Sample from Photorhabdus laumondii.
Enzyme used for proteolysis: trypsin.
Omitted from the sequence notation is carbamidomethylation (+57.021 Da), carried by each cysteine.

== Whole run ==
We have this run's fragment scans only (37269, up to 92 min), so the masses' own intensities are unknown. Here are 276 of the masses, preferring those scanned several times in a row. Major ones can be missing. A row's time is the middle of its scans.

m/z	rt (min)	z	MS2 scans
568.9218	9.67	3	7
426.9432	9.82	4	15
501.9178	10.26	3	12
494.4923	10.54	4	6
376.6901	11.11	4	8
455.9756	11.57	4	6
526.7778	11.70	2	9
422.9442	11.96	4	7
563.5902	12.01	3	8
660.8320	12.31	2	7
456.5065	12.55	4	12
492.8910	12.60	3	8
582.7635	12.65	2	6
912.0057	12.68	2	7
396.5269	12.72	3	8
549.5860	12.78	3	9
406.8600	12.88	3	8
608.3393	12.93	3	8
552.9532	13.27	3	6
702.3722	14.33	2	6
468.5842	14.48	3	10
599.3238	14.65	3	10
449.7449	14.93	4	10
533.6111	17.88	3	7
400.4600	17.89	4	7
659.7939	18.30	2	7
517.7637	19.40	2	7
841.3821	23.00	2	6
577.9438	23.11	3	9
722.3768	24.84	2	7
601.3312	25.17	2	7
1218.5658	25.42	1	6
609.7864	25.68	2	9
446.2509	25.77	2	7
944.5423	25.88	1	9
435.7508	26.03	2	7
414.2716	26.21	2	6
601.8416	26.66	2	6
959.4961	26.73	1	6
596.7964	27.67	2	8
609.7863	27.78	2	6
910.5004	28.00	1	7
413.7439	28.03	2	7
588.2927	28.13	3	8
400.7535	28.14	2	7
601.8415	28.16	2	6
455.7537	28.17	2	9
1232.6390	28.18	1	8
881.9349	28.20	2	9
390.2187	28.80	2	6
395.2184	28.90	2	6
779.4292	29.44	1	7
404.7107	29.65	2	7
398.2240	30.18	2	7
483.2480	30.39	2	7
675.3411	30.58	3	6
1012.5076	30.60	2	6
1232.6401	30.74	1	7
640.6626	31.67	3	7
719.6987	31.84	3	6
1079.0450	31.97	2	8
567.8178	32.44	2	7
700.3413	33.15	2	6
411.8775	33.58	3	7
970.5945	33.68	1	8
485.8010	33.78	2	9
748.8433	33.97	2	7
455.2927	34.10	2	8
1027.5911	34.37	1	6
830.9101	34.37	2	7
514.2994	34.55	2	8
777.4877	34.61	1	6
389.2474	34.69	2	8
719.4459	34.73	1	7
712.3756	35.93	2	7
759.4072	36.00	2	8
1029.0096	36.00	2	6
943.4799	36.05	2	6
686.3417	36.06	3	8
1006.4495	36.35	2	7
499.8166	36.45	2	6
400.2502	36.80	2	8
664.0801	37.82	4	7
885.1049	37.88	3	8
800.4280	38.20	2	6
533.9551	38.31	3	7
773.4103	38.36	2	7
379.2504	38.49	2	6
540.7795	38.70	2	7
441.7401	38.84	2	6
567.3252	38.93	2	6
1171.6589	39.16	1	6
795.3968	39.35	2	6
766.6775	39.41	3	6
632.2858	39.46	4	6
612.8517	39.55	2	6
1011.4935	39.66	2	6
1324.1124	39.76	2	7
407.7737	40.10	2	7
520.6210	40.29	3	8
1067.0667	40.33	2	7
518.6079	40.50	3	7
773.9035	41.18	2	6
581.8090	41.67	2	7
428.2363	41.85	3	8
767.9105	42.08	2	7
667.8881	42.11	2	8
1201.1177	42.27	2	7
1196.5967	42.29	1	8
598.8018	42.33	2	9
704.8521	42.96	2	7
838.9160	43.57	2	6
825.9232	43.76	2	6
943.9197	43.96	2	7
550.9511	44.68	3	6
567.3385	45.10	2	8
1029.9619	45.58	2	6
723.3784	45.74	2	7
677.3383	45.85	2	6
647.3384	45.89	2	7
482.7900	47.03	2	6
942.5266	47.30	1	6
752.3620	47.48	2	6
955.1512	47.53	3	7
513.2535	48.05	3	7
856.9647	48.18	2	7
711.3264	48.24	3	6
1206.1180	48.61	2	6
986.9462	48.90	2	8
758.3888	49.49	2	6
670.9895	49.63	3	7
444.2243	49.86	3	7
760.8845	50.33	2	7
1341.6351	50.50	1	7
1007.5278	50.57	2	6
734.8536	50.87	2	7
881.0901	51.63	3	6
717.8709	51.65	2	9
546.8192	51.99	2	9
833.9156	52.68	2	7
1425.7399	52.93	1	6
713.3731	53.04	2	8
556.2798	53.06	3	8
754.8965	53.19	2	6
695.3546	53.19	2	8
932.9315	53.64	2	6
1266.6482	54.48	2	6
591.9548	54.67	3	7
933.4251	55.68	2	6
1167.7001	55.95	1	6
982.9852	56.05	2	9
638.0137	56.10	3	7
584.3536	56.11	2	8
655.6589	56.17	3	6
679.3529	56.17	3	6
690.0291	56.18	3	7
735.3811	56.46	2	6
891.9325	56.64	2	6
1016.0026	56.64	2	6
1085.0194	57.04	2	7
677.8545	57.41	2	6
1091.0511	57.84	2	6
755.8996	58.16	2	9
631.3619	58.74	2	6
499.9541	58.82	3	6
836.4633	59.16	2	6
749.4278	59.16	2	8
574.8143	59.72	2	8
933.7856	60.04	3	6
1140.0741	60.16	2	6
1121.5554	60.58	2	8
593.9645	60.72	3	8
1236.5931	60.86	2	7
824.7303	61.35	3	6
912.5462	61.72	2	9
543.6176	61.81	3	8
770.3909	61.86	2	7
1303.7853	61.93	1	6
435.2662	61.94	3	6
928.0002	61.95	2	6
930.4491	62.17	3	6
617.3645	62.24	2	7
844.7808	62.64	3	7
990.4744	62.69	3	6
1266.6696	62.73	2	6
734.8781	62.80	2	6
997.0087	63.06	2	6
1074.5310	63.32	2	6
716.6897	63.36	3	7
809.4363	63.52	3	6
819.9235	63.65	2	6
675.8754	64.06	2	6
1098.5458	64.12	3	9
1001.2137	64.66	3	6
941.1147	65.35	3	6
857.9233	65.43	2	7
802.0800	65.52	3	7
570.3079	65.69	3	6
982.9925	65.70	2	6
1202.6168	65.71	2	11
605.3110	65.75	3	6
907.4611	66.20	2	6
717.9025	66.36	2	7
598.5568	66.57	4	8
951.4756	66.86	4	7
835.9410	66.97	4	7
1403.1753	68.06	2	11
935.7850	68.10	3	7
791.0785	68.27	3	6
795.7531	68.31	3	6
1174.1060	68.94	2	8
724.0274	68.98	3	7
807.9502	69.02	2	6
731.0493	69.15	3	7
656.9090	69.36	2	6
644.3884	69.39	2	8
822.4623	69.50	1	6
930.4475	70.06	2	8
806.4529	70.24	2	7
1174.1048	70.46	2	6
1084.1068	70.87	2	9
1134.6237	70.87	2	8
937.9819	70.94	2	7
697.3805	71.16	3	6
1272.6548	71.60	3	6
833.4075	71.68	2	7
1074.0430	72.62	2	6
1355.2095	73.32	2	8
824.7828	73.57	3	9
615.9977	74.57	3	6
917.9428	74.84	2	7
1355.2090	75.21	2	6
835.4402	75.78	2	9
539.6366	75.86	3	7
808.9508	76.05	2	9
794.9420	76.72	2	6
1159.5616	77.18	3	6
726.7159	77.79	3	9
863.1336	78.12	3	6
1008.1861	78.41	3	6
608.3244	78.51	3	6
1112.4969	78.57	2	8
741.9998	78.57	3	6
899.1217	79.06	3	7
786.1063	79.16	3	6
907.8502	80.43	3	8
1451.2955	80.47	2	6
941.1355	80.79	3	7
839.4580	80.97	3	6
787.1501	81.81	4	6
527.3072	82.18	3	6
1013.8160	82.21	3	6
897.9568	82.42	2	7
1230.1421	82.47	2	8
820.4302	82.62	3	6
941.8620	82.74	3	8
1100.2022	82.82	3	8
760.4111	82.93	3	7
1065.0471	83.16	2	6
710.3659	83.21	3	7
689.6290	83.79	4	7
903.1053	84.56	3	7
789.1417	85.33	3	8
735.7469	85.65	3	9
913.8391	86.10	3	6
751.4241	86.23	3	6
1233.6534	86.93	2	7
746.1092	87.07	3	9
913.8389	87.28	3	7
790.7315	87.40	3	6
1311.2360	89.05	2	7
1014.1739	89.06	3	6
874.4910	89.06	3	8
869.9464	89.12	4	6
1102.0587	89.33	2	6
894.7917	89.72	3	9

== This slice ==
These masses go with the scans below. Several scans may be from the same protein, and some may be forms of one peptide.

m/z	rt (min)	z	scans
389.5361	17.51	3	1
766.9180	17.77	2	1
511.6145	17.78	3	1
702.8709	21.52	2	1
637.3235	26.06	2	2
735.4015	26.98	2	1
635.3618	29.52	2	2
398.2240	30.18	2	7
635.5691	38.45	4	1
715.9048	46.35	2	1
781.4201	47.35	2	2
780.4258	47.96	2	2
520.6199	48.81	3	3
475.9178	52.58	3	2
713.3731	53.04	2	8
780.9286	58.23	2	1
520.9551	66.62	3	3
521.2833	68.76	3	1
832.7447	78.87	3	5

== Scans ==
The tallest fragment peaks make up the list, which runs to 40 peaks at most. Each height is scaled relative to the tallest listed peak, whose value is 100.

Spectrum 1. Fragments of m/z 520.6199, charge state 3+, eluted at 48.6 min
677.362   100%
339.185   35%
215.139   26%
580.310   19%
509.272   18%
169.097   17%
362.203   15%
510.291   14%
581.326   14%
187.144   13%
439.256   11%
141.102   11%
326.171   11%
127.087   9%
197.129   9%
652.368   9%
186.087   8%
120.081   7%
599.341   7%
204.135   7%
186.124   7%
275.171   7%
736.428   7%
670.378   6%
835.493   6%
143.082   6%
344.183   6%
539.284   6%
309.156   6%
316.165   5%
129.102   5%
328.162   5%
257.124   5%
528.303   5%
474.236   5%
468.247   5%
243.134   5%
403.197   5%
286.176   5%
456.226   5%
Sequence: EITIAAANVPAFSAGK [0.99]
Protein: DNA-binding protein HU-alpha (hupA, A0A6L9JV78)
Assignments:
677.362   100% y7+
339.185   35% y7++
215.139   26% a2+
580.310   19% y6+
509.272   18% y5+
169.097   17% internal PA
362.203   15% y4+
510.291   14% b5-H2O+
581.326   14% b6-H2O+
187.144   13% unknown
439.256   11% b4-H2O+
141.102   11% internal PA-CO
326.171   11% b3-H2O+
127.087   9% unknown
197.129   9% internal VP
652.368   9% b7-H2O+
186.087   8% internal AN
120.081   7% immonium F
599.341   7% b6+
204.135   7% y2+
186.124   7% y2-H2O+
275.171   7% y3+
736.428   7% unknown
670.378   6% b7+
835.493   6% unknown
143.082   6% internal AA
344.183   6% b3+
539.284   6% unknown
309.156   6% unknown
316.165   5% internal PAF
129.102   5% y1-H2O+
328.162   5% internal AAAN
257.124   5% internal AAN
528.303   5% b5+
474.236   5% internal PAFSA
468.247   5% unknown
243.134   5% b2+
403.197   5% internal PAFS
286.176   5% internal TIA
456.226   5% unknown

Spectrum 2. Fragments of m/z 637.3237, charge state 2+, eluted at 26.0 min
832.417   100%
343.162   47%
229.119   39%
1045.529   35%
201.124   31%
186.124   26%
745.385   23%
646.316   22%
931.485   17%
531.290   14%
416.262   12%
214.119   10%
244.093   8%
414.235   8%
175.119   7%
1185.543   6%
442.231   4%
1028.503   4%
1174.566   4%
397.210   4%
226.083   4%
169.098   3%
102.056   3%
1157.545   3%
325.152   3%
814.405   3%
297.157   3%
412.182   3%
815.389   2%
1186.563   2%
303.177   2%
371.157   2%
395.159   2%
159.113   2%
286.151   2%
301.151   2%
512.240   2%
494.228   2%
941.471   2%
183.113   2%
Sequence: unknown

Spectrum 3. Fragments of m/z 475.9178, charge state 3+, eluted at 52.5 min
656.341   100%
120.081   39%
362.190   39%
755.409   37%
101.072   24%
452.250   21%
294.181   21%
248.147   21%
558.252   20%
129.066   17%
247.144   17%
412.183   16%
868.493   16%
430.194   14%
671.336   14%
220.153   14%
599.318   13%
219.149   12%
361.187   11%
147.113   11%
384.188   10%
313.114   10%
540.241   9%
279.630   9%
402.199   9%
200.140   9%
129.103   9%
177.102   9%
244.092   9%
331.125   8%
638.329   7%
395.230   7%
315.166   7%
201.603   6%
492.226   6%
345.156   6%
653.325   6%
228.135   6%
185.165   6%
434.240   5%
Sequence: AGDSVQLVGFGTFK [0.99]
Protein: DNA-binding protein HU-alpha (hupA, A0A6L9JV78)
Assignments:
656.341   100% y6+
120.081   39% immonium F
362.190   39% unknown
755.409   37% y7+
101.072   24% a2+
452.250   21% y4+
294.181   21% y2+
248.147   21% unknown
558.252   20% b6+
129.066   17% b2+
247.144   17% unknown
412.183   16% b5-H2O+
868.493   16% y8+
430.194   14% b5+
671.336   14% b7+
220.153   14% unknown
599.318   13% y5+
219.149   12% unknown
361.187   11% internal VGFG
147.113   11% y1+
384.188   10% unknown
313.114   10% b4-H2O+
540.241   9% b6-H2O+
279.630   9% unknown
402.199   9% a5+
200.140   9% internal VQ-CO
129.103   9% y1-H2O+
177.102   9% unknown
244.092   9% b3+
331.125   8% b4+
638.329   7% y6-H2O+
395.230   7% y3+
315.166   7% internal SVQ
201.603   6% unknown
492.226   6% unknown
345.156   6% unknown
653.325   6% b7-H2O+
228.135   6% internal VQ
185.165   6% unknown
434.240   5% y4-H2O+

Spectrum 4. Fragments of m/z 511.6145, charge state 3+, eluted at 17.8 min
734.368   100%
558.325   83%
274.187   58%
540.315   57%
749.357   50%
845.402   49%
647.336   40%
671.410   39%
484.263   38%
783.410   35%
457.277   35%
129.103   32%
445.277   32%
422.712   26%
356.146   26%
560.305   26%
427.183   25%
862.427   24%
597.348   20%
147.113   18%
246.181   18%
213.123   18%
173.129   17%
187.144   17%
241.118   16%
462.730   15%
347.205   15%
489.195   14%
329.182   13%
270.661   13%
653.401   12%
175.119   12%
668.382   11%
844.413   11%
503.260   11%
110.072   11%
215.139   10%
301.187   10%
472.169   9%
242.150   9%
Sequence: KTAGVTLQSSDAQVK [0.99]
Protein: Negative regulator of flagellin synthesis (flgM, A0A6L9JGC5)
Assignments:
734.368   100% y7+
558.325   83% b6+
274.187   58% unknown
540.315   57% b6-H2O+
749.357   50% unknown
845.402   49% y8-NH3+
647.336   40% y6+
671.410   39% b7+
484.263   38% unknown
783.410   35% unknown
457.277   35% b5+
129.103   32% y1-H2O+
445.277   32% y4+
422.712   26% y8-H2O++
356.146   26% unknown
560.305   26% y5+
427.183   25% unknown
862.427   24% y8+
597.348   20% unknown
147.113   18% y1+
246.181   18% y2+
213.123   18% b2-NH3+
173.129   17% unknown
187.144   17% internal TL-CO
241.118   16% unknown
462.730   15% unknown
347.205   15% unknown
489.195   14% unknown
329.182   13% internal LQS
270.661   13% b6-H2O++
653.401   12% b7-H2O+
175.119   12% unknown
668.382   11% unknown
844.413   11% y8-H2O+
503.260   11% unknown
110.072   11% unknown
215.139   10% internal TL
301.187   10% b3+
472.169   9% unknown
242.150   9% internal LQ

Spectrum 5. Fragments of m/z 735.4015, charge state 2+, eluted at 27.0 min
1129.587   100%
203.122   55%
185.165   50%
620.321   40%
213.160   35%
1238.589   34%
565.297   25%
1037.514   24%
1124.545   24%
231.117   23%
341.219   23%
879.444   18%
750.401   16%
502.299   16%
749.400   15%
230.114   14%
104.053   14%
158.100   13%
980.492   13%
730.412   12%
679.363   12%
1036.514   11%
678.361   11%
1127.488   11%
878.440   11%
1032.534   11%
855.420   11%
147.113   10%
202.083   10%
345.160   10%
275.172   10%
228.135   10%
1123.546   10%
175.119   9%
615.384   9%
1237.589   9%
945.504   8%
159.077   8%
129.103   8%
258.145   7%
Sequence: LVQPSSQDINIQK [0.99]
Protein: Negative regulator of flagellin synthesis (flgM, A0A6L9JGC5)
Assignments:
1129.587   100% y10+
203.122   55% unknown
185.165   50% a2+
620.321   40% y11-H2O++
213.160   35% b2+
1238.589   34% unknown
565.297   25% y10++
1037.514   24% unknown
1124.545   24% unknown
231.117   23% unknown
341.219   23% b3+
879.444   18% unknown
750.401   16% unknown
502.299   16% y4+
749.400   15% unknown
230.114   14% unknown
104.053   14% unknown
158.100   13% unknown
980.492   13% unknown
730.412   12% y6+
679.363   12% unknown
1036.514   11% unknown
678.361   11% unknown
1127.488   11% unknown
878.440   11% unknown
1032.534   11% y9+
855.420   11% b8+
147.113   10% y1+
202.083   10% unknown
345.160   10% unknown
275.172   10% y2+
228.135   10% internal VQ
1123.546   10% unknown
175.119   9% unknown
615.384   9% y5+
1237.589   9% unknown
945.504   8% y8+
159.077   8% unknown
129.103   8% y1-H2O+
258.145   7% y2-NH3+
Probably mixed in: MVNSGTEATMSAIR (2+, m/z 734.35): 175.12 [y1+] | 231.12 [b2+] | 345.16 [b3+] | 678.36 [y6+] | 749.40 [y7+] | 878.44 [y8+] | 1036.51 [y10+] | 1123.55 [y11+] | 1237.59 [y12+]

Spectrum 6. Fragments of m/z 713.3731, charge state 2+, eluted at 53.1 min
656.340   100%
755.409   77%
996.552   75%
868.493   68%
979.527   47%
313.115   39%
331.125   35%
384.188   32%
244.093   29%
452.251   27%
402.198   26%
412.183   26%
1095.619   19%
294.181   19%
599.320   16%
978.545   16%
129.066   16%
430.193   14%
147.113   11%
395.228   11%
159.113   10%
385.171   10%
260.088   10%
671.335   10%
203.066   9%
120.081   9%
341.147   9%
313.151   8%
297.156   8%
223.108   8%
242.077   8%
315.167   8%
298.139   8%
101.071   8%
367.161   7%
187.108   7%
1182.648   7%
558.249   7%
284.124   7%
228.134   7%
Same neutral mass as scan 3, at another charge. Recurring here: that scan's y1+, y2+, y3+, y4+, y5+, y6+, y7+ and y8+.
Sequence: AGDSVQLVGFGTFK [0.99]
Protein: DNA-binding protein HU-alpha (hupA, A0A6L9JV78)
Assignments:
656.340   100% y6+
755.409   77% y7+
996.552   75% y9+
868.493   68% y8+
979.527   47% y9-NH3+
313.115   39% b4-H2O+
331.125   35% b4+
384.188   32% unknown
244.093   29% b3+
452.251   27% y4+
402.198   26% a5+
412.183   26% b5-H2O+
1095.619   19% y10+
294.181   19% y2+
599.320   16% y5+
978.545   16% y9-H2O+
129.066   16% b2+
430.193   14% b5+
147.113   11% y1+
395.228   11% y3+
159.113   10% internal SV-CO
385.171   10% unknown
260.088   10% internal GDS
671.335   10% b7+
203.066   9% internal DS
120.081   9% immonium F
341.147   9% unknown
313.151   8% unknown
297.156   8% internal SVQ-H2O
223.108   8% unknown
242.077   8% internal GDS-H2O
315.167   8% internal SVQ
298.139   8% unknown
101.071   8% a2+
367.161   7% unknown
187.108   7% internal SV
1182.648   7% y11+
558.249   7% b6+
284.124   7% unknown
228.134   7% internal VQ

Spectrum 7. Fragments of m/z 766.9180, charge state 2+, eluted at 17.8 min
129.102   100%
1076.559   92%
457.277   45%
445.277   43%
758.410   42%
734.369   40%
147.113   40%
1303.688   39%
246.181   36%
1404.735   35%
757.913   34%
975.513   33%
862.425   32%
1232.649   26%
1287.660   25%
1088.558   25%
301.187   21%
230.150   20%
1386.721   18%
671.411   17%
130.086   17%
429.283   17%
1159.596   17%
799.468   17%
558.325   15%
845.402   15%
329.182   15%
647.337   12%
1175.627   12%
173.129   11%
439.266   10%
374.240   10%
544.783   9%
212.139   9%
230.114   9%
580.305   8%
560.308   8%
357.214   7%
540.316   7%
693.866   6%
The same neutral mass as scan 4, at another charge and at about the same time. Recurring here: scan 4's b7+, y1+, y2+, y4+, y5+, y6+, y7+ and y8+.
Sequence: KTAGVTLQSSDAQVK [0.99]
Protein: Negative regulator of flagellin synthesis (flgM, A0A6L9JGC5)
Assignments:
129.102   100% y1-H2O+
1076.559   92% y10+
457.277   45% b5+
445.277   43% y4+
758.410   42% precursor-NH3++
734.369   40% y7+
147.113   40% y1+
1303.688   39% y13+
246.181   36% y2+
1404.735   35% y14+
757.913   34% precursor-H2O++
975.513   33% y9+
862.425   32% y8+
1232.649   26% y12+
1287.660   25% b13+
1088.558   25% b11+
301.187   21% b3+
230.150   20% b2+
1386.721   18% b14+
671.411   17% b7+
130.086   17% y1-NH3+
429.283   17% a5+
1159.596   17% b12+
799.468   17% b8+
558.325   15% b6+
845.402   15% y8-NH3+
329.182   15% internal LQS
647.337   12% y6+
1175.627   12% y11+
173.129   11% unknown
439.266   10% b5-H2O+
374.240   10% y3+
544.783   9% b11++
212.139   9% b2-H2O+
230.114   9% internal TAG
580.305   8% b12++
560.308   8% y5+
357.214   7% y3-NH3+
540.316   7% b6-H2O+
693.866   6% b14++

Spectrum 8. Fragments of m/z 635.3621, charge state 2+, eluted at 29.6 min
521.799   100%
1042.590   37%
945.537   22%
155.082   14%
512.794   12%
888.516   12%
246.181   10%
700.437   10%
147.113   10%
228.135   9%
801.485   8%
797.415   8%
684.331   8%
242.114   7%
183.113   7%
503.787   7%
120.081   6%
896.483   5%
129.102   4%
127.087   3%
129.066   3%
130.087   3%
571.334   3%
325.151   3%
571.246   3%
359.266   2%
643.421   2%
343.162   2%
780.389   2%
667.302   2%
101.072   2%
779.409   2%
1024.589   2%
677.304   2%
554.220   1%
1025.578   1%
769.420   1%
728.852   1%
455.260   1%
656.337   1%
Sequence: unidentified

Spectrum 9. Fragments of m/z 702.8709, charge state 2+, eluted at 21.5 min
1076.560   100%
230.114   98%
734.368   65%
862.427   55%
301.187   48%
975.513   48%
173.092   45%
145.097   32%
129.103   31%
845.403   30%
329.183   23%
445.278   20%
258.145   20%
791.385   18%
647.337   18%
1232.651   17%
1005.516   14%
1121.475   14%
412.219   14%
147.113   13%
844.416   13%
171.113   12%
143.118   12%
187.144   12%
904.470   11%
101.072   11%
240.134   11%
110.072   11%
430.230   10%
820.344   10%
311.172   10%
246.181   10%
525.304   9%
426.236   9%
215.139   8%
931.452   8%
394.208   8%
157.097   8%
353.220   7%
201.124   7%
Relative to scan 7, the neutral mass is about 128.09 Da lighter. Shared peaks include that scan's y2+, y4+, y6+, y7+, y8+, y9+, y10+ and y12+. Moved by the same mass: scan 7's b3+ to 173.09 (b2+ here), b5+ to 329.18 (b4+ here), b6+ to 430.23 (b5+ here).
Sequence: TAGVTLQSSDAQVK [0.99]
Protein: Negative regulator of flagellin synthesis (flgM, A0A6L9JGC5)
Assignments:
1076.560   100% y10+
230.114   98% b3+
734.368   65% y7+
862.427   55% y8+
301.187   48% a4+
975.513   48% y9+
173.092   45% b2+
145.097   32% a2+
129.103   31% y1-H2O+
845.403   30% unknown
329.183   23% b4+
445.278   20% y4+
258.145   20% internal GVT
791.385   18% unknown
647.337   18% y6+
1232.651   17% y12+
1005.516   14% unknown
1121.475   14% unknown
412.219   14% b5-H2O+
147.113   13% y1+
844.416   13% y8-H2O+
171.113   12% unknown
143.118   12% unknown
187.144   12% internal TL-CO
904.470   11% unknown
101.072   11% immonium Q
240.134   11% internal GVT-H2O
110.072   11% unknown
430.230   10% b5+
820.344   10% unknown
311.172   10% b4-H2O+
246.181   10% y2+
525.304   9% b6-H2O+
426.236   9% unknown
215.139   8% internal TL
931.452   8% unknown
394.208   8% unknown
157.097   8% internal GV
353.220   7% unknown
201.124   7% internal VT

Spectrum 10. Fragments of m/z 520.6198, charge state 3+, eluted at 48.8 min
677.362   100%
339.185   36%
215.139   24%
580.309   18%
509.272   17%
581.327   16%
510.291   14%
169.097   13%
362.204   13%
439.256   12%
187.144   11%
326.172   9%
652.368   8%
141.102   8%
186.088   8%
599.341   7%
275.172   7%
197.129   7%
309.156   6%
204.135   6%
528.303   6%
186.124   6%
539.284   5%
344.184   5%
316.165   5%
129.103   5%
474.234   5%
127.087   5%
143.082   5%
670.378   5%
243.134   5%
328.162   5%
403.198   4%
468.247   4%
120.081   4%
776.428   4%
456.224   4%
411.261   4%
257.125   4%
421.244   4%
Same precursor as scan 1 and at about the same time. The peaks in common include that scan's b7+, y2+, y3+, y4+, y5+, y6+, y7+ and y7++.
Sequence: EITIAAANVPAFSAGK [0.99]
Protein: DNA-binding protein HU-alpha (hupA, A0A6L9JV78)
Assignments:
677.362   100% y7+
339.185   36% y7++
215.139   24% a2+
580.309   18% y6+
509.272   17% y5+
581.327   16% b6-H2O+
510.291   14% b5-H2O+
169.097   13% internal PA
362.204   13% y4+
439.256   12% b4-H2O+
187.144   11% unknown
326.172   9% b3-H2O+
652.368   8% b7-H2O+
141.102   8% internal PA-CO
186.088   8% internal AN
599.341   7% b6+
275.172   7% y3+
197.129   7% internal VP
309.156   6% unknown
204.135   6% y2+
528.303   6% b5+
186.124   6% y2-H2O+
539.284   5% unknown
344.184   5% b3+
316.165   5% internal PAF
129.103   5% y1-H2O+
474.234   5% internal PAFSA
127.087   5% unknown
143.082   5% internal AA
670.378   5% b7+
243.134   5% b2+
328.162   5% internal AAAN
403.198   4% internal PAFS
468.247   4% unknown
120.081   4% immonium F
776.428   4% y8+
456.224   4% unknown
411.261   4% unknown
257.125   4% internal AAN
421.244   4% unknown

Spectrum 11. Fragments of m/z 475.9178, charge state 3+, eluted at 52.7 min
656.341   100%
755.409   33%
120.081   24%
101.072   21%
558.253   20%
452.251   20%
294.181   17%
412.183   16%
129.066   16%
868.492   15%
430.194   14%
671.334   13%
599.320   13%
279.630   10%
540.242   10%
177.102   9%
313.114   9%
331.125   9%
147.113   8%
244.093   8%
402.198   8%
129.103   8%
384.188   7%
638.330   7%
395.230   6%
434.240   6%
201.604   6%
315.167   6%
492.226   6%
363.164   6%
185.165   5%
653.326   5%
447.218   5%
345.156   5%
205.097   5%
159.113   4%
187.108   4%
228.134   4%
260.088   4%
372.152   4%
Same precursor as scan 3 and at about the same time. The peaks in common include scan 3's y1+, y2+, y3+, y4+, y5+, y6+, y7+ and y8+.
Sequence: AGDSVQLVGFGTFK [0.99]
Protein: DNA-binding protein HU-alpha (hupA, A0A6L9JV78)
Assignments:
656.341   100% y6+
755.409   33% y7+
120.081   24% immonium F
101.072   21% a2+
558.253   20% b6+
452.251   20% y4+
294.181   17% y2+
412.183   16% b5-H2O+
129.066   16% b2+
868.492   15% y8+
430.194   14% b5+
671.334   13% b7+
599.320   13% y5+
279.630   10% unknown
540.242   10% b6-H2O+
177.102   9% internal GF-CO
313.114   9% b4-H2O+
331.125   9% b4+
147.113   8% y1+
244.093   8% b3+
402.198   8% a5+
129.103   8% y1-H2O+
384.188   7% unknown
638.330   7% y6-H2O+
395.230   6% y3+
434.240   6% y4-H2O+
201.604   6% unknown
315.167   6% internal SVQ
492.226   6% unknown
363.164   6% internal GFGT
185.165   5% unknown
653.326   5% b7-H2O+
447.218   5% unknown
345.156   5% unknown
205.097   5% internal GF
159.113   4% internal SV-CO
187.108   4% internal SV
228.134   4% internal VQ
260.088   4% internal GDS
372.152   4% unknown

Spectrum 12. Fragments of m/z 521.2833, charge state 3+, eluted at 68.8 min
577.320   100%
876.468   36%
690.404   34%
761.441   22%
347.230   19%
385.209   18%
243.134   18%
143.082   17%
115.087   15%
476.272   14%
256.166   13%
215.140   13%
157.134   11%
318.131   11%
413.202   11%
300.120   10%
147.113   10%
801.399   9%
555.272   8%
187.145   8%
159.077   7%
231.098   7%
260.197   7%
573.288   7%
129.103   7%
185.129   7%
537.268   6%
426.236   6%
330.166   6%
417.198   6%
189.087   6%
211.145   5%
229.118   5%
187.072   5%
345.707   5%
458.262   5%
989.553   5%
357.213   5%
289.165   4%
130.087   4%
Sequence: AALESTLN[+0.9840]AITESLK [0.99]
Protein: DNA-binding protein HU-alpha (hupA, A0A6L9JV78)
Assignments:
577.320   100% y5+
876.468   36% y8+
690.404   34% y6+
761.441   22% y7+
347.230   19% y3+
385.209   18% b4+
243.134   18% internal LE
143.082   17% b2+
115.087   15% a2+
476.272   14% y4+
256.166   13% b3+
215.140   13% internal TL
157.134   11% internal AL-CO
318.131   11% internal EST
413.202   11% unknown
300.120   10% internal EST-H2O
147.113   10% y1+
801.399   9% b8+
555.272   8% unknown
187.145   8% internal TL-CO
159.077   7% internal N[+0.9840]A-CO
231.098   7% internal TE
260.197   7% y2+
573.288   7% b6+
129.103   7% y1-H2O+
185.129   7% internal AL
537.268   6% unknown
426.236   6% unknown
330.166   6% internal LES
417.198   6% internal STLN[+0.9840]
189.087   6% internal ST
211.145   5% unknown
229.118   5% internal LN[+0.9840]
187.072   5% internal N[+0.9840]A
345.707   5% y6++
458.262   5% y4-H2O+
989.553   5% y9+
357.213   5% a4+
289.165   4% y5++
130.087   4% y1-NH3+

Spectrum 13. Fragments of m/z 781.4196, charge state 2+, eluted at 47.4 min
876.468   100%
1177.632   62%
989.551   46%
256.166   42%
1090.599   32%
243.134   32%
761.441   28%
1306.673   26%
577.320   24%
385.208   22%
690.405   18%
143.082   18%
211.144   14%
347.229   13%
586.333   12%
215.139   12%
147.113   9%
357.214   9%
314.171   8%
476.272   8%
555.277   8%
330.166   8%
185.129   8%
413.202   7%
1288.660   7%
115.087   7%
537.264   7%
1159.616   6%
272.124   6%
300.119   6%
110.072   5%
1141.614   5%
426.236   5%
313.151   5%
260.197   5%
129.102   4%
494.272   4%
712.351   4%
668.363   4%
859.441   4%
The same neutral mass as scan 12, at another charge, but 21 min earlier. Recurring here: scan 12's y2+, y3+, y4+, y5+, y6+, y7+, y8+ and y9+.
Sequence: AALESTLN[+0.9840]AITESLK [0.99]
Protein: DNA-binding protein HU-alpha (hupA, A0A6L9JV78)
Assignments:
876.468   100% y8+
1177.632   62% y11+
989.551   46% y9+
256.166   42% b3+
1090.599   32% y10+
243.134   32% internal LE
761.441   28% y7+
1306.673   26% y12+
577.320   24% y5+
385.208   22% b4+
690.405   18% y6+
143.082   18% b2+
211.144   14% unknown
347.229   13% y3+
586.333   12% unknown
215.139   12% internal TL
147.113   9% y1+
357.214   9% a4+
314.171   8% internal ALE
476.272   8% y4+
555.277   8% b6-H2O+
330.166   8% internal LES
185.129   8% internal AL
413.202   7% unknown
1288.660   7% y12-H2O+
115.087   7% a2+
537.264   7% unknown
1159.616   6% y11-H2O+
272.124   6% unknown
300.119   6% unknown
110.072   5% unknown
1141.614   5% unknown
426.236   5% unknown
313.151   5% unknown
260.197   5% y2+
129.102   4% y1-H2O+
494.272   4% unknown
712.351   4% unknown
668.363   4% b7-H2O+
859.441   4% y8-NH3+

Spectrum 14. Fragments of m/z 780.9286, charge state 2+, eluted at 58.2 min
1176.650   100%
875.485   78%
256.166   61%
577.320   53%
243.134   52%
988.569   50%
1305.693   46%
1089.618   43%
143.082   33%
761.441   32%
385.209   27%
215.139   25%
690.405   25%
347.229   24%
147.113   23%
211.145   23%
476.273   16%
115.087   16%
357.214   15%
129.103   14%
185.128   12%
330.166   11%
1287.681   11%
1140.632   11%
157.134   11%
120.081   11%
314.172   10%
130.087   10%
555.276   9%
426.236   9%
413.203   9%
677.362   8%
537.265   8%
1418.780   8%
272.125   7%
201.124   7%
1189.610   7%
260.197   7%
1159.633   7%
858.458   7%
Against scan 13, the neutral mass is about 0.98 Da lighter. Recurring here: that scan's b4+, y1+, y2+, y3+, y4+, y5+, y6+ and y7+. Moved by the same mass: that scan's y8+ to 875.49, y9+ to 988.57, y10+ to 1089.62, y11+ to 1176.65, y12+ to 1305.69.
Sequence: AALESTLNAITESLK [0.99]
Protein: DNA-binding protein HU-alpha (hupA, A0A6L9JV78)
Assignments:
1176.650   100% y11+
875.485   78% y8+
256.166   61% b3+
577.320   53% y5+
243.134   52% internal LE
988.569   50% y9+
1305.693   46% y12+
1089.618   43% y10+
143.082   33% b2+
761.441   32% y7+
385.209   27% b4+
215.139   25% internal TL
690.405   25% y6+
347.229   24% y3+
147.113   23% y1+
211.145   23% unknown
476.273   16% y4+
115.087   16% a2+
357.214   15% a4+
129.103   14% y1-H2O+
185.128   12% internal AL
330.166   11% internal LES
1287.681   11% y12-H2O+
1140.632   11% unknown
157.134   11% internal AL-CO
120.081   11% unknown
314.172   10% internal ALE
130.087   10% y1-NH3+
555.276   9% b6-H2O+
426.236   9% unknown
413.203   9% unknown
677.362   8% unknown
537.265   8% unknown
1418.780   8% y13+
272.125   7% unknown
201.124   7% internal SL
1189.610   7% unknown
260.197   7% y2+
1159.633   7% y11-NH3+
858.458   7% y8-NH3+

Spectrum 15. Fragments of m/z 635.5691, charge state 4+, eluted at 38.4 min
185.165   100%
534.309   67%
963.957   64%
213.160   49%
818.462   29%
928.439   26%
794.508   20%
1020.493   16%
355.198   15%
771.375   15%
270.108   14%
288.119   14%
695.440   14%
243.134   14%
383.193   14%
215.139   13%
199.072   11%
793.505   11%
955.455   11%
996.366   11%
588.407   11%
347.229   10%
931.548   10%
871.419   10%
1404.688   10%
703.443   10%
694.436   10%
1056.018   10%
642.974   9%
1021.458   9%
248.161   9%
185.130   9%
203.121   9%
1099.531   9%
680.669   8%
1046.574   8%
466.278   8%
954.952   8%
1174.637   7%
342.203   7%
Sequence: no confident match
A peptide near this m/z would explain some peaks: VLESAIANAEHNDGADIDDLKVTK (4+, m/z 635.32): 213.16 [b2+] | 248.16 [y2+] | 342.20 [b3+] | 347.23 [y3+] | 588.41 [y5+] | 703.44 [y6+] | 818.46 [y7+] | 931.55 [y8+] | 1046.57 [y9+] | 1174.64 [y11+]

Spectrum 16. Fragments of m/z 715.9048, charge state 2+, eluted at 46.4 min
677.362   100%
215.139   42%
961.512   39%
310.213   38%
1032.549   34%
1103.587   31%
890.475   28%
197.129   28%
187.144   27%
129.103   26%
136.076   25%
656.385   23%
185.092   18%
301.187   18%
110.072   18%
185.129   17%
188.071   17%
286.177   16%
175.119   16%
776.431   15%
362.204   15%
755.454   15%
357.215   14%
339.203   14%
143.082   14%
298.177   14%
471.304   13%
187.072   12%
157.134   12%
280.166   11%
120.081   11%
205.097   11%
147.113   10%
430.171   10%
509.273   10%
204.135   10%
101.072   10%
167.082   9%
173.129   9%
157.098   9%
Relative to scan 10, the neutral mass is about 129.04 Da lighter. Shared peaks include that scan's y2+, y4+, y5+, y7+ and y8+. Moved by the same mass: that scan's b3+ to 215.14 (b2+ here).
Sequence: ITIAAANVPAFSAGK [0.99]
Protein: DNA-binding protein HU-alpha (hupA, A0A6L9JV78)
Assignments:
677.362   100% y7+
215.139   42% b2+
961.512   39% y10+
310.213   38% b3-H2O+
1032.549   34% y11+
1103.587   31% y12+
890.475   28% y9+
197.129   28% b2-H2O+
187.144   27% a2+
129.103   26% y1-H2O+
136.076   25% unknown
656.385   23% unknown
185.092   18% unknown
301.187   18% unknown
110.072   18% unknown
185.129   17% internal IA
188.071   17% unknown
286.177   16% internal TIA
175.119   16% unknown
776.431   15% y8+
362.204   15% y4+
755.454   15% unknown
357.215   14% internal TIAA
339.203   14% unknown
143.082   14% internal AA
298.177   14% unknown
471.304   13% unknown
187.072   12% unknown
157.134   12% internal IA-CO
280.166   11% unknown
120.081   11% immonium F
205.097   11% unknown
147.113   10% y1+
430.171   10% unknown
509.273   10% y5+
204.135   10% y2+
101.072   10% unknown
167.082   9% unknown
173.129   9% unknown
157.098   9% unknown

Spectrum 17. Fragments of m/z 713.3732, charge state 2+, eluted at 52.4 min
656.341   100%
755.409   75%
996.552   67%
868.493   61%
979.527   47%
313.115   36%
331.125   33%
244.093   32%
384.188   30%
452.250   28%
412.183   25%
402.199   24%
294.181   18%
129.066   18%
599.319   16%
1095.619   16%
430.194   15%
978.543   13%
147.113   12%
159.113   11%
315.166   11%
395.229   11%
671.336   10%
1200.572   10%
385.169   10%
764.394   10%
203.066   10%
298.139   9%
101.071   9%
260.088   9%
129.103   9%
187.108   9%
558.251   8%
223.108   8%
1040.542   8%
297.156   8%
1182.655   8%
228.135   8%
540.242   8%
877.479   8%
The same precursor as scan 6. The peaks in common include scan 6's y4+, y5+, y6+, y7+, y8+, y9+, y10+ and y11+.
Sequence: AGDSVQLVGFGTFK [0.99]
Protein: DNA-binding protein HU-alpha (hupA, A0A6L9JV78)
Assignments:
656.341   100% y6+
755.409   75% y7+
996.552   67% y9+
868.493   61% y8+
979.527   47% y9-NH3+
313.115   36% b4-H2O+
331.125   33% b4+
244.093   32% b3+
384.188   30% unknown
452.250   28% y4+
412.183   25% b5-H2O+
402.199   24% a5+
294.181   18% y2+
129.066   18% b2+
599.319   16% y5+
1095.619   16% y10+
430.194   15% b5+
978.543   13% y9-H2O+
147.113   12% y1+
159.113   11% internal SV-CO
315.166   11% internal SVQ
395.229   11% y3+
671.336   10% b7+
1200.572   10% unknown
385.169   10% unknown
764.394   10% unknown
203.066   10% internal DS
298.139   9% unknown
101.071   9% a2+
260.088   9% internal GDS
129.103   9% y1-H2O+
187.108   9% internal SV
558.251   8% b6+
223.108   8% unknown
1040.542   8% unknown
297.156   8% internal SVQ-H2O
1182.655   8% y11+
228.135   8% internal VQ
540.242   8% b6-H2O+
877.479   8% unknown

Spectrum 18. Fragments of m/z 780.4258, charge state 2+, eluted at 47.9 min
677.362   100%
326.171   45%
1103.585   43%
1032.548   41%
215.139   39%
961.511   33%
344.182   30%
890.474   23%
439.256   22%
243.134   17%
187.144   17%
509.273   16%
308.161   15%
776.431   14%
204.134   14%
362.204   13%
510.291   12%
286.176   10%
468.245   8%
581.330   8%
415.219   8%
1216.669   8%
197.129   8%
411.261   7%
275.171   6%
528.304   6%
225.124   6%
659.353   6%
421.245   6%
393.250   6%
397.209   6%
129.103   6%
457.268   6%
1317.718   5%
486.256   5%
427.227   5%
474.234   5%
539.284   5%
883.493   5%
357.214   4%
The same neutral mass as scan 10, in a different charge state. The peaks in common include that scan's b3+, b5+, y2+, y3+, y4+, y5+, y7+ and y8+.
Sequence: EITIAAANVPAFSAGK [0.99]
Protein: DNA-binding protein HU-alpha (hupA, A0A6L9JV78)
Assignments:
677.362   100% y7+
326.171   45% b3-H2O+
1103.585   43% y12+
1032.548   41% y11+
215.139   39% a2+
961.511   33% y10+
344.182   30% b3+
890.474   23% y9+
439.256   22% b4-H2O+
243.134   17% b2+
187.144   17% unknown
509.273   16% y5+
308.161   15% unknown
776.431   14% y8+
204.134   14% y2+
362.204   13% y4+
510.291   12% b5-H2O+
286.176   10% internal TIA
468.245   8% unknown
581.330   8% b6-H2O+
415.219   8% unknown
1216.669   8% y13+
197.129   8% internal VP
411.261   7% unknown
275.171   6% y3+
528.304   6% b5+
225.124   6% b2-H2O+
659.353   6% unknown
421.245   6% unknown
393.250   6% unknown
397.209   6% unknown
129.103   6% y1-H2O+
457.268   6% b4+
1317.718   5% y14+
486.256   5% unknown
427.227   5% unknown
474.234   5% internal PAFSA
539.284   5% unknown
883.493   5% b9+
357.214   4% internal TIAA

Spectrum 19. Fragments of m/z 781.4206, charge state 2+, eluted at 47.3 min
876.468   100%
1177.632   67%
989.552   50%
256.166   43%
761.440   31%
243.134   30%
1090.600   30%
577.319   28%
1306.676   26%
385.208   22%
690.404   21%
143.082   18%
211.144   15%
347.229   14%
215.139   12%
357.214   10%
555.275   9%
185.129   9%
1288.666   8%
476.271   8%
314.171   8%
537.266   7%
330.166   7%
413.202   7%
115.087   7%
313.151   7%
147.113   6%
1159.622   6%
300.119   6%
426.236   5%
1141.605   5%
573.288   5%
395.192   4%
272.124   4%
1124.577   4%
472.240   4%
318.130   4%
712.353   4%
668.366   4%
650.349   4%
Same neutral mass as scan 12, at another charge, but 21 min earlier. Recurring here: that scan's y1+, y3+, y4+, y5+, y6+, y7+, y8+ and y9+.
Sequence: AALESTLN[+0.9840]AITESLK [0.99]
Protein: DNA-binding protein HU-alpha (hupA, A0A6L9JV78)
Assignments:
876.468   100% y8+
1177.632   67% y11+
989.552   50% y9+
256.166   43% b3+
761.440   31% y7+
243.134   30% internal LE
1090.600   30% y10+
577.319   28% y5+
1306.676   26% y12+
385.208   22% b4+
690.404   21% y6+
143.082   18% b2+
211.144   15% unknown
347.229   14% y3+
215.139   12% internal TL
357.214   10% a4+
555.275   9% b6-H2O+
185.129   9% internal AL
1288.666   8% y12-H2O+
476.271   8% y4+
314.171   8% internal ALE
537.266   7% unknown
330.166   7% internal LES
413.202   7% unknown
115.087   7% a2+
313.151   7% unknown
147.113   6% y1+
1159.622   6% y11-H2O+
300.119   6% internal EST-H2O
426.236   5% unknown
1141.605   5% unknown
573.288   5% b6+
395.192   4% unknown
272.124   4% unknown
1124.577   4% unknown
472.240   4% b5+
318.130   4% internal EST
712.353   4% unknown
668.366   4% b7-H2O+
650.349   4% unknown

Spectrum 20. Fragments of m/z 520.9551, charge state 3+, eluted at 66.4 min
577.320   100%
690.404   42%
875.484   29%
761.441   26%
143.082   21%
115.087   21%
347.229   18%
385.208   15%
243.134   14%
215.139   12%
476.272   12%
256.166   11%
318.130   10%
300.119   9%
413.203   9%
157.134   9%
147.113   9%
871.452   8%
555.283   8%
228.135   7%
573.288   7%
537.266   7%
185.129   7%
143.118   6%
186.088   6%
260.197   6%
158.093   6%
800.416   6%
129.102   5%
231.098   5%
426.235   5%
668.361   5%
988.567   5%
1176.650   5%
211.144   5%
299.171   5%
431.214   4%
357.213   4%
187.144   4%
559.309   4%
The same neutral mass as scan 14, at another charge, but 8 min later. The peaks in common include that scan's y3+, y4+, y5+, y6+, y7+, y8+, y9+ and y11+.
Sequence: AALESTLNAITESLK [0.99]
Protein: DNA-binding protein HU-alpha (hupA, A0A6L9JV78)
Assignments:
577.320   100% y5+
690.404   42% y6+
875.484   29% y8+
761.441   26% y7+
143.082   21% b2+
115.087   21% a2+
347.229   18% y3+
385.208   15% b4+
243.134   14% internal LE
215.139   12% internal TL
476.272   12% y4+
256.166   11% b3+
318.130   10% internal EST
300.119   9% internal EST-H2O
413.203   9% unknown
157.134   9% internal AL-CO
147.113   9% y1+
871.452   8% b9+
555.283   8% b6-H2O+
228.135   7% internal LN
573.288   7% b6+
537.266   7% unknown
185.129   7% internal AL
143.118   6% unknown
186.088   6% internal NA
260.197   6% y2+
158.093   6% internal NA-CO
800.416   6% b8+
129.102   5% y1-H2O+
231.098   5% internal TE
426.235   5% unknown
668.361   5% b7-H2O+
988.567   5% y9+
1176.650   5% y11+
211.144   5% unknown
299.171   5% internal LNA
431.214   4% internal LEST
357.213   4% a4+
187.144   4% internal TL-CO
559.309   4% y5-H2O+

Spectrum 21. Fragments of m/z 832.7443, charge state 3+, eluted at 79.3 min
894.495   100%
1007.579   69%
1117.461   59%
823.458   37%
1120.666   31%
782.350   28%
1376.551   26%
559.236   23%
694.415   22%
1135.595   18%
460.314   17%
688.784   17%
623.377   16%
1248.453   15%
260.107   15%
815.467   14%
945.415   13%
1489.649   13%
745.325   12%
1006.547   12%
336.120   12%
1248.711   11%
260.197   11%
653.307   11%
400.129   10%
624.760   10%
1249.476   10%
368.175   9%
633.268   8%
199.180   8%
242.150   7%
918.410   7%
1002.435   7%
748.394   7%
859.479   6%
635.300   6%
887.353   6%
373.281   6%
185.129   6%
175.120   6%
Sequence: unassigned

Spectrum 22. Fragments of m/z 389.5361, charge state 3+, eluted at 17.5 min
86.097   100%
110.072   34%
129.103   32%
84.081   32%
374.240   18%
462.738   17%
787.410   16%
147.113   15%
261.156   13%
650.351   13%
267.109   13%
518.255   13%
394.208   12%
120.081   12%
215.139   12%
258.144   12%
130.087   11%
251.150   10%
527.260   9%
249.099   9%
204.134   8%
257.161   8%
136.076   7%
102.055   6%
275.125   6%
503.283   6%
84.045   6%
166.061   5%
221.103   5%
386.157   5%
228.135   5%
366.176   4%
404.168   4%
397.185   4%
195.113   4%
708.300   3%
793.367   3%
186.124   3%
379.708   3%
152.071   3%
Sequence: IEHHFELGGK [0.99]
Protein: Na(+)-translocating NADH-quinone reductase subunit B (nqrB, A0A6L9JKQ4)
Assignments:
86.097   100% immonium L/I
110.072   34% immonium H
129.103   32% y1-H2O+
84.081   32% immonium K-NH3
374.240   18% y4+
462.738   17% y8++
787.410   16% y7+
147.113   15% y1+
261.156   13% y3+
650.351   13% y6+
267.109   13% internal EH
518.255   13% y9-H2O++
394.208   12% y7++
120.081   12% immonium F
215.139   12% a2+
258.144   12% unknown
130.087   11% y1-NH3+
251.150   10% unknown
527.260   9% y9++
249.099   9% internal EH-H2O
204.134   8% y2+
257.161   8% unknown
136.076   7% unknown
102.055   6% immonium E
275.125   6% internal HH
503.283   6% y5+
84.045   6% immonium E-H2O
166.061   5% unknown
221.103   5% unknown
386.157   5% internal EHH-H2O
228.135   5% internal LGG
366.176   4% unknown
404.168   4% internal EHH
397.185   4% b6++
195.113   4% unknown
708.300   3% unknown
793.367   3% b6+
186.124   3% y2-H2O+
379.708   3% unknown
152.071   3% unknown

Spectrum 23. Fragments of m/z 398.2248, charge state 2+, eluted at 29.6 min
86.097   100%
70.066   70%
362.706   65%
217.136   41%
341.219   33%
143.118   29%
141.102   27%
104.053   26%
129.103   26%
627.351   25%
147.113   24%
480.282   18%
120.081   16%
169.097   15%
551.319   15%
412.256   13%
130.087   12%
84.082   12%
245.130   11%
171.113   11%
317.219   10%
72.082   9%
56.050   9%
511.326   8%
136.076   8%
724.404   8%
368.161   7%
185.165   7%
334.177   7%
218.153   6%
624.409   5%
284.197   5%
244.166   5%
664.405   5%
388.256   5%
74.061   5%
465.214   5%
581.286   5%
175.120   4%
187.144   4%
Sequence: MLYGLAK [0.95]
Protein: Amino acid permease (GPY51_01300, A0A6L9JIF5)
Assignments:
86.097   100% immonium L/I
70.066   70% unknown
362.706   65% unknown
217.136   41% a2+
341.219   33% unknown
143.118   29% unknown
141.102   27% unknown
104.053   26% immonium M
129.103   26% y1-H2O+
627.351   25% unknown
147.113   24% y1+
480.282   18% unknown
120.081   16% unknown
169.097   15% unknown
551.319   15% y5+
412.256   13% unknown
130.087   12% y1-NH3+
84.082   12% immonium K-NH3
245.130   11% b2+
171.113   11% unknown
317.219   10% unknown
72.082   9% unknown
56.050   9% unknown
511.326   8% unknown
136.076   8% immonium Y
724.404   8% unknown
368.161   7% unknown
185.165   7% unknown
334.177   7% internal LYG
218.153   6% y2+
624.409   5% unknown
284.197   5% unknown
244.166   5% unknown
664.405   5% y6+
388.256   5% y4+
74.061   5% unknown
465.214   5% b4+
581.286   5% unknown
175.120   4% unknown
187.144   4% unknown
Probably mixed in: GLIVAPPK (2+, m/z 397.76): 171.11 [b2+] | 244.17 [y2+] | 284.20 [b3+] | 341.22 [y3+] | 412.26 [y4+] | 511.33 [y5+] | 624.41 [y6+]

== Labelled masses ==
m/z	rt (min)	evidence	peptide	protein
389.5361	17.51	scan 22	IEHHFELGGK	nqrB
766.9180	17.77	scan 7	KTAGVTLQSSDAQVK	flgM
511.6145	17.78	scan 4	KTAGVTLQSSDAQVK	flgM
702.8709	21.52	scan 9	TAGVTLQSSDAQVK	flgM
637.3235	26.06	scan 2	not assigned	-
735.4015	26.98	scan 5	LVQPSSQDINIQK	flgM
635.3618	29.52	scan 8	not assigned	-
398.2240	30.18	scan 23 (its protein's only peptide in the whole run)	MLYGLAK	Amino acid permease (A0A6L9JIF5) (rests on one peptide)
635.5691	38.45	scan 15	not assigned	-
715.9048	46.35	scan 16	ITIAAANVPAFSAGK	hupA
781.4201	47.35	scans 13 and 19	AALESTLN[+0.9840]AITESLK	hupA
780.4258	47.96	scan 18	EITIAAANVPAFSAGK	hupA
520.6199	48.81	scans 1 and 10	EITIAAANVPAFSAGK	hupA
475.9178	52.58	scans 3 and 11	AGDSVQLVGFGTFK	hupA
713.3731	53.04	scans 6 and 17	AGDSVQLVGFGTFK	hupA
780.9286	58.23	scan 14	AALESTLNAITESLK	hupA
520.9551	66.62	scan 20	AALESTLNAITESLK	hupA
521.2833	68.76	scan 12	AALESTLN[+0.9840]AITESLK	hupA
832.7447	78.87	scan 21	not assigned	-

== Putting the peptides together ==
- Scans 1, 3, 6, 10, 11, 12, 13, 14, 16, 17, 18, 19 and 20: 4 peptides of DNA-binding protein HU-alpha (hupA, A0A6L9JV78). These scans cover residues 23-51 and 68-83 of its 90 residues.
- Scans 4, 5, 7 and 9: 3 peptides of Negative regulator of flagellin synthesis (flgM, A0A6L9JGC5). These scans cover residues 29-43 and 51-63 of its 100 residues.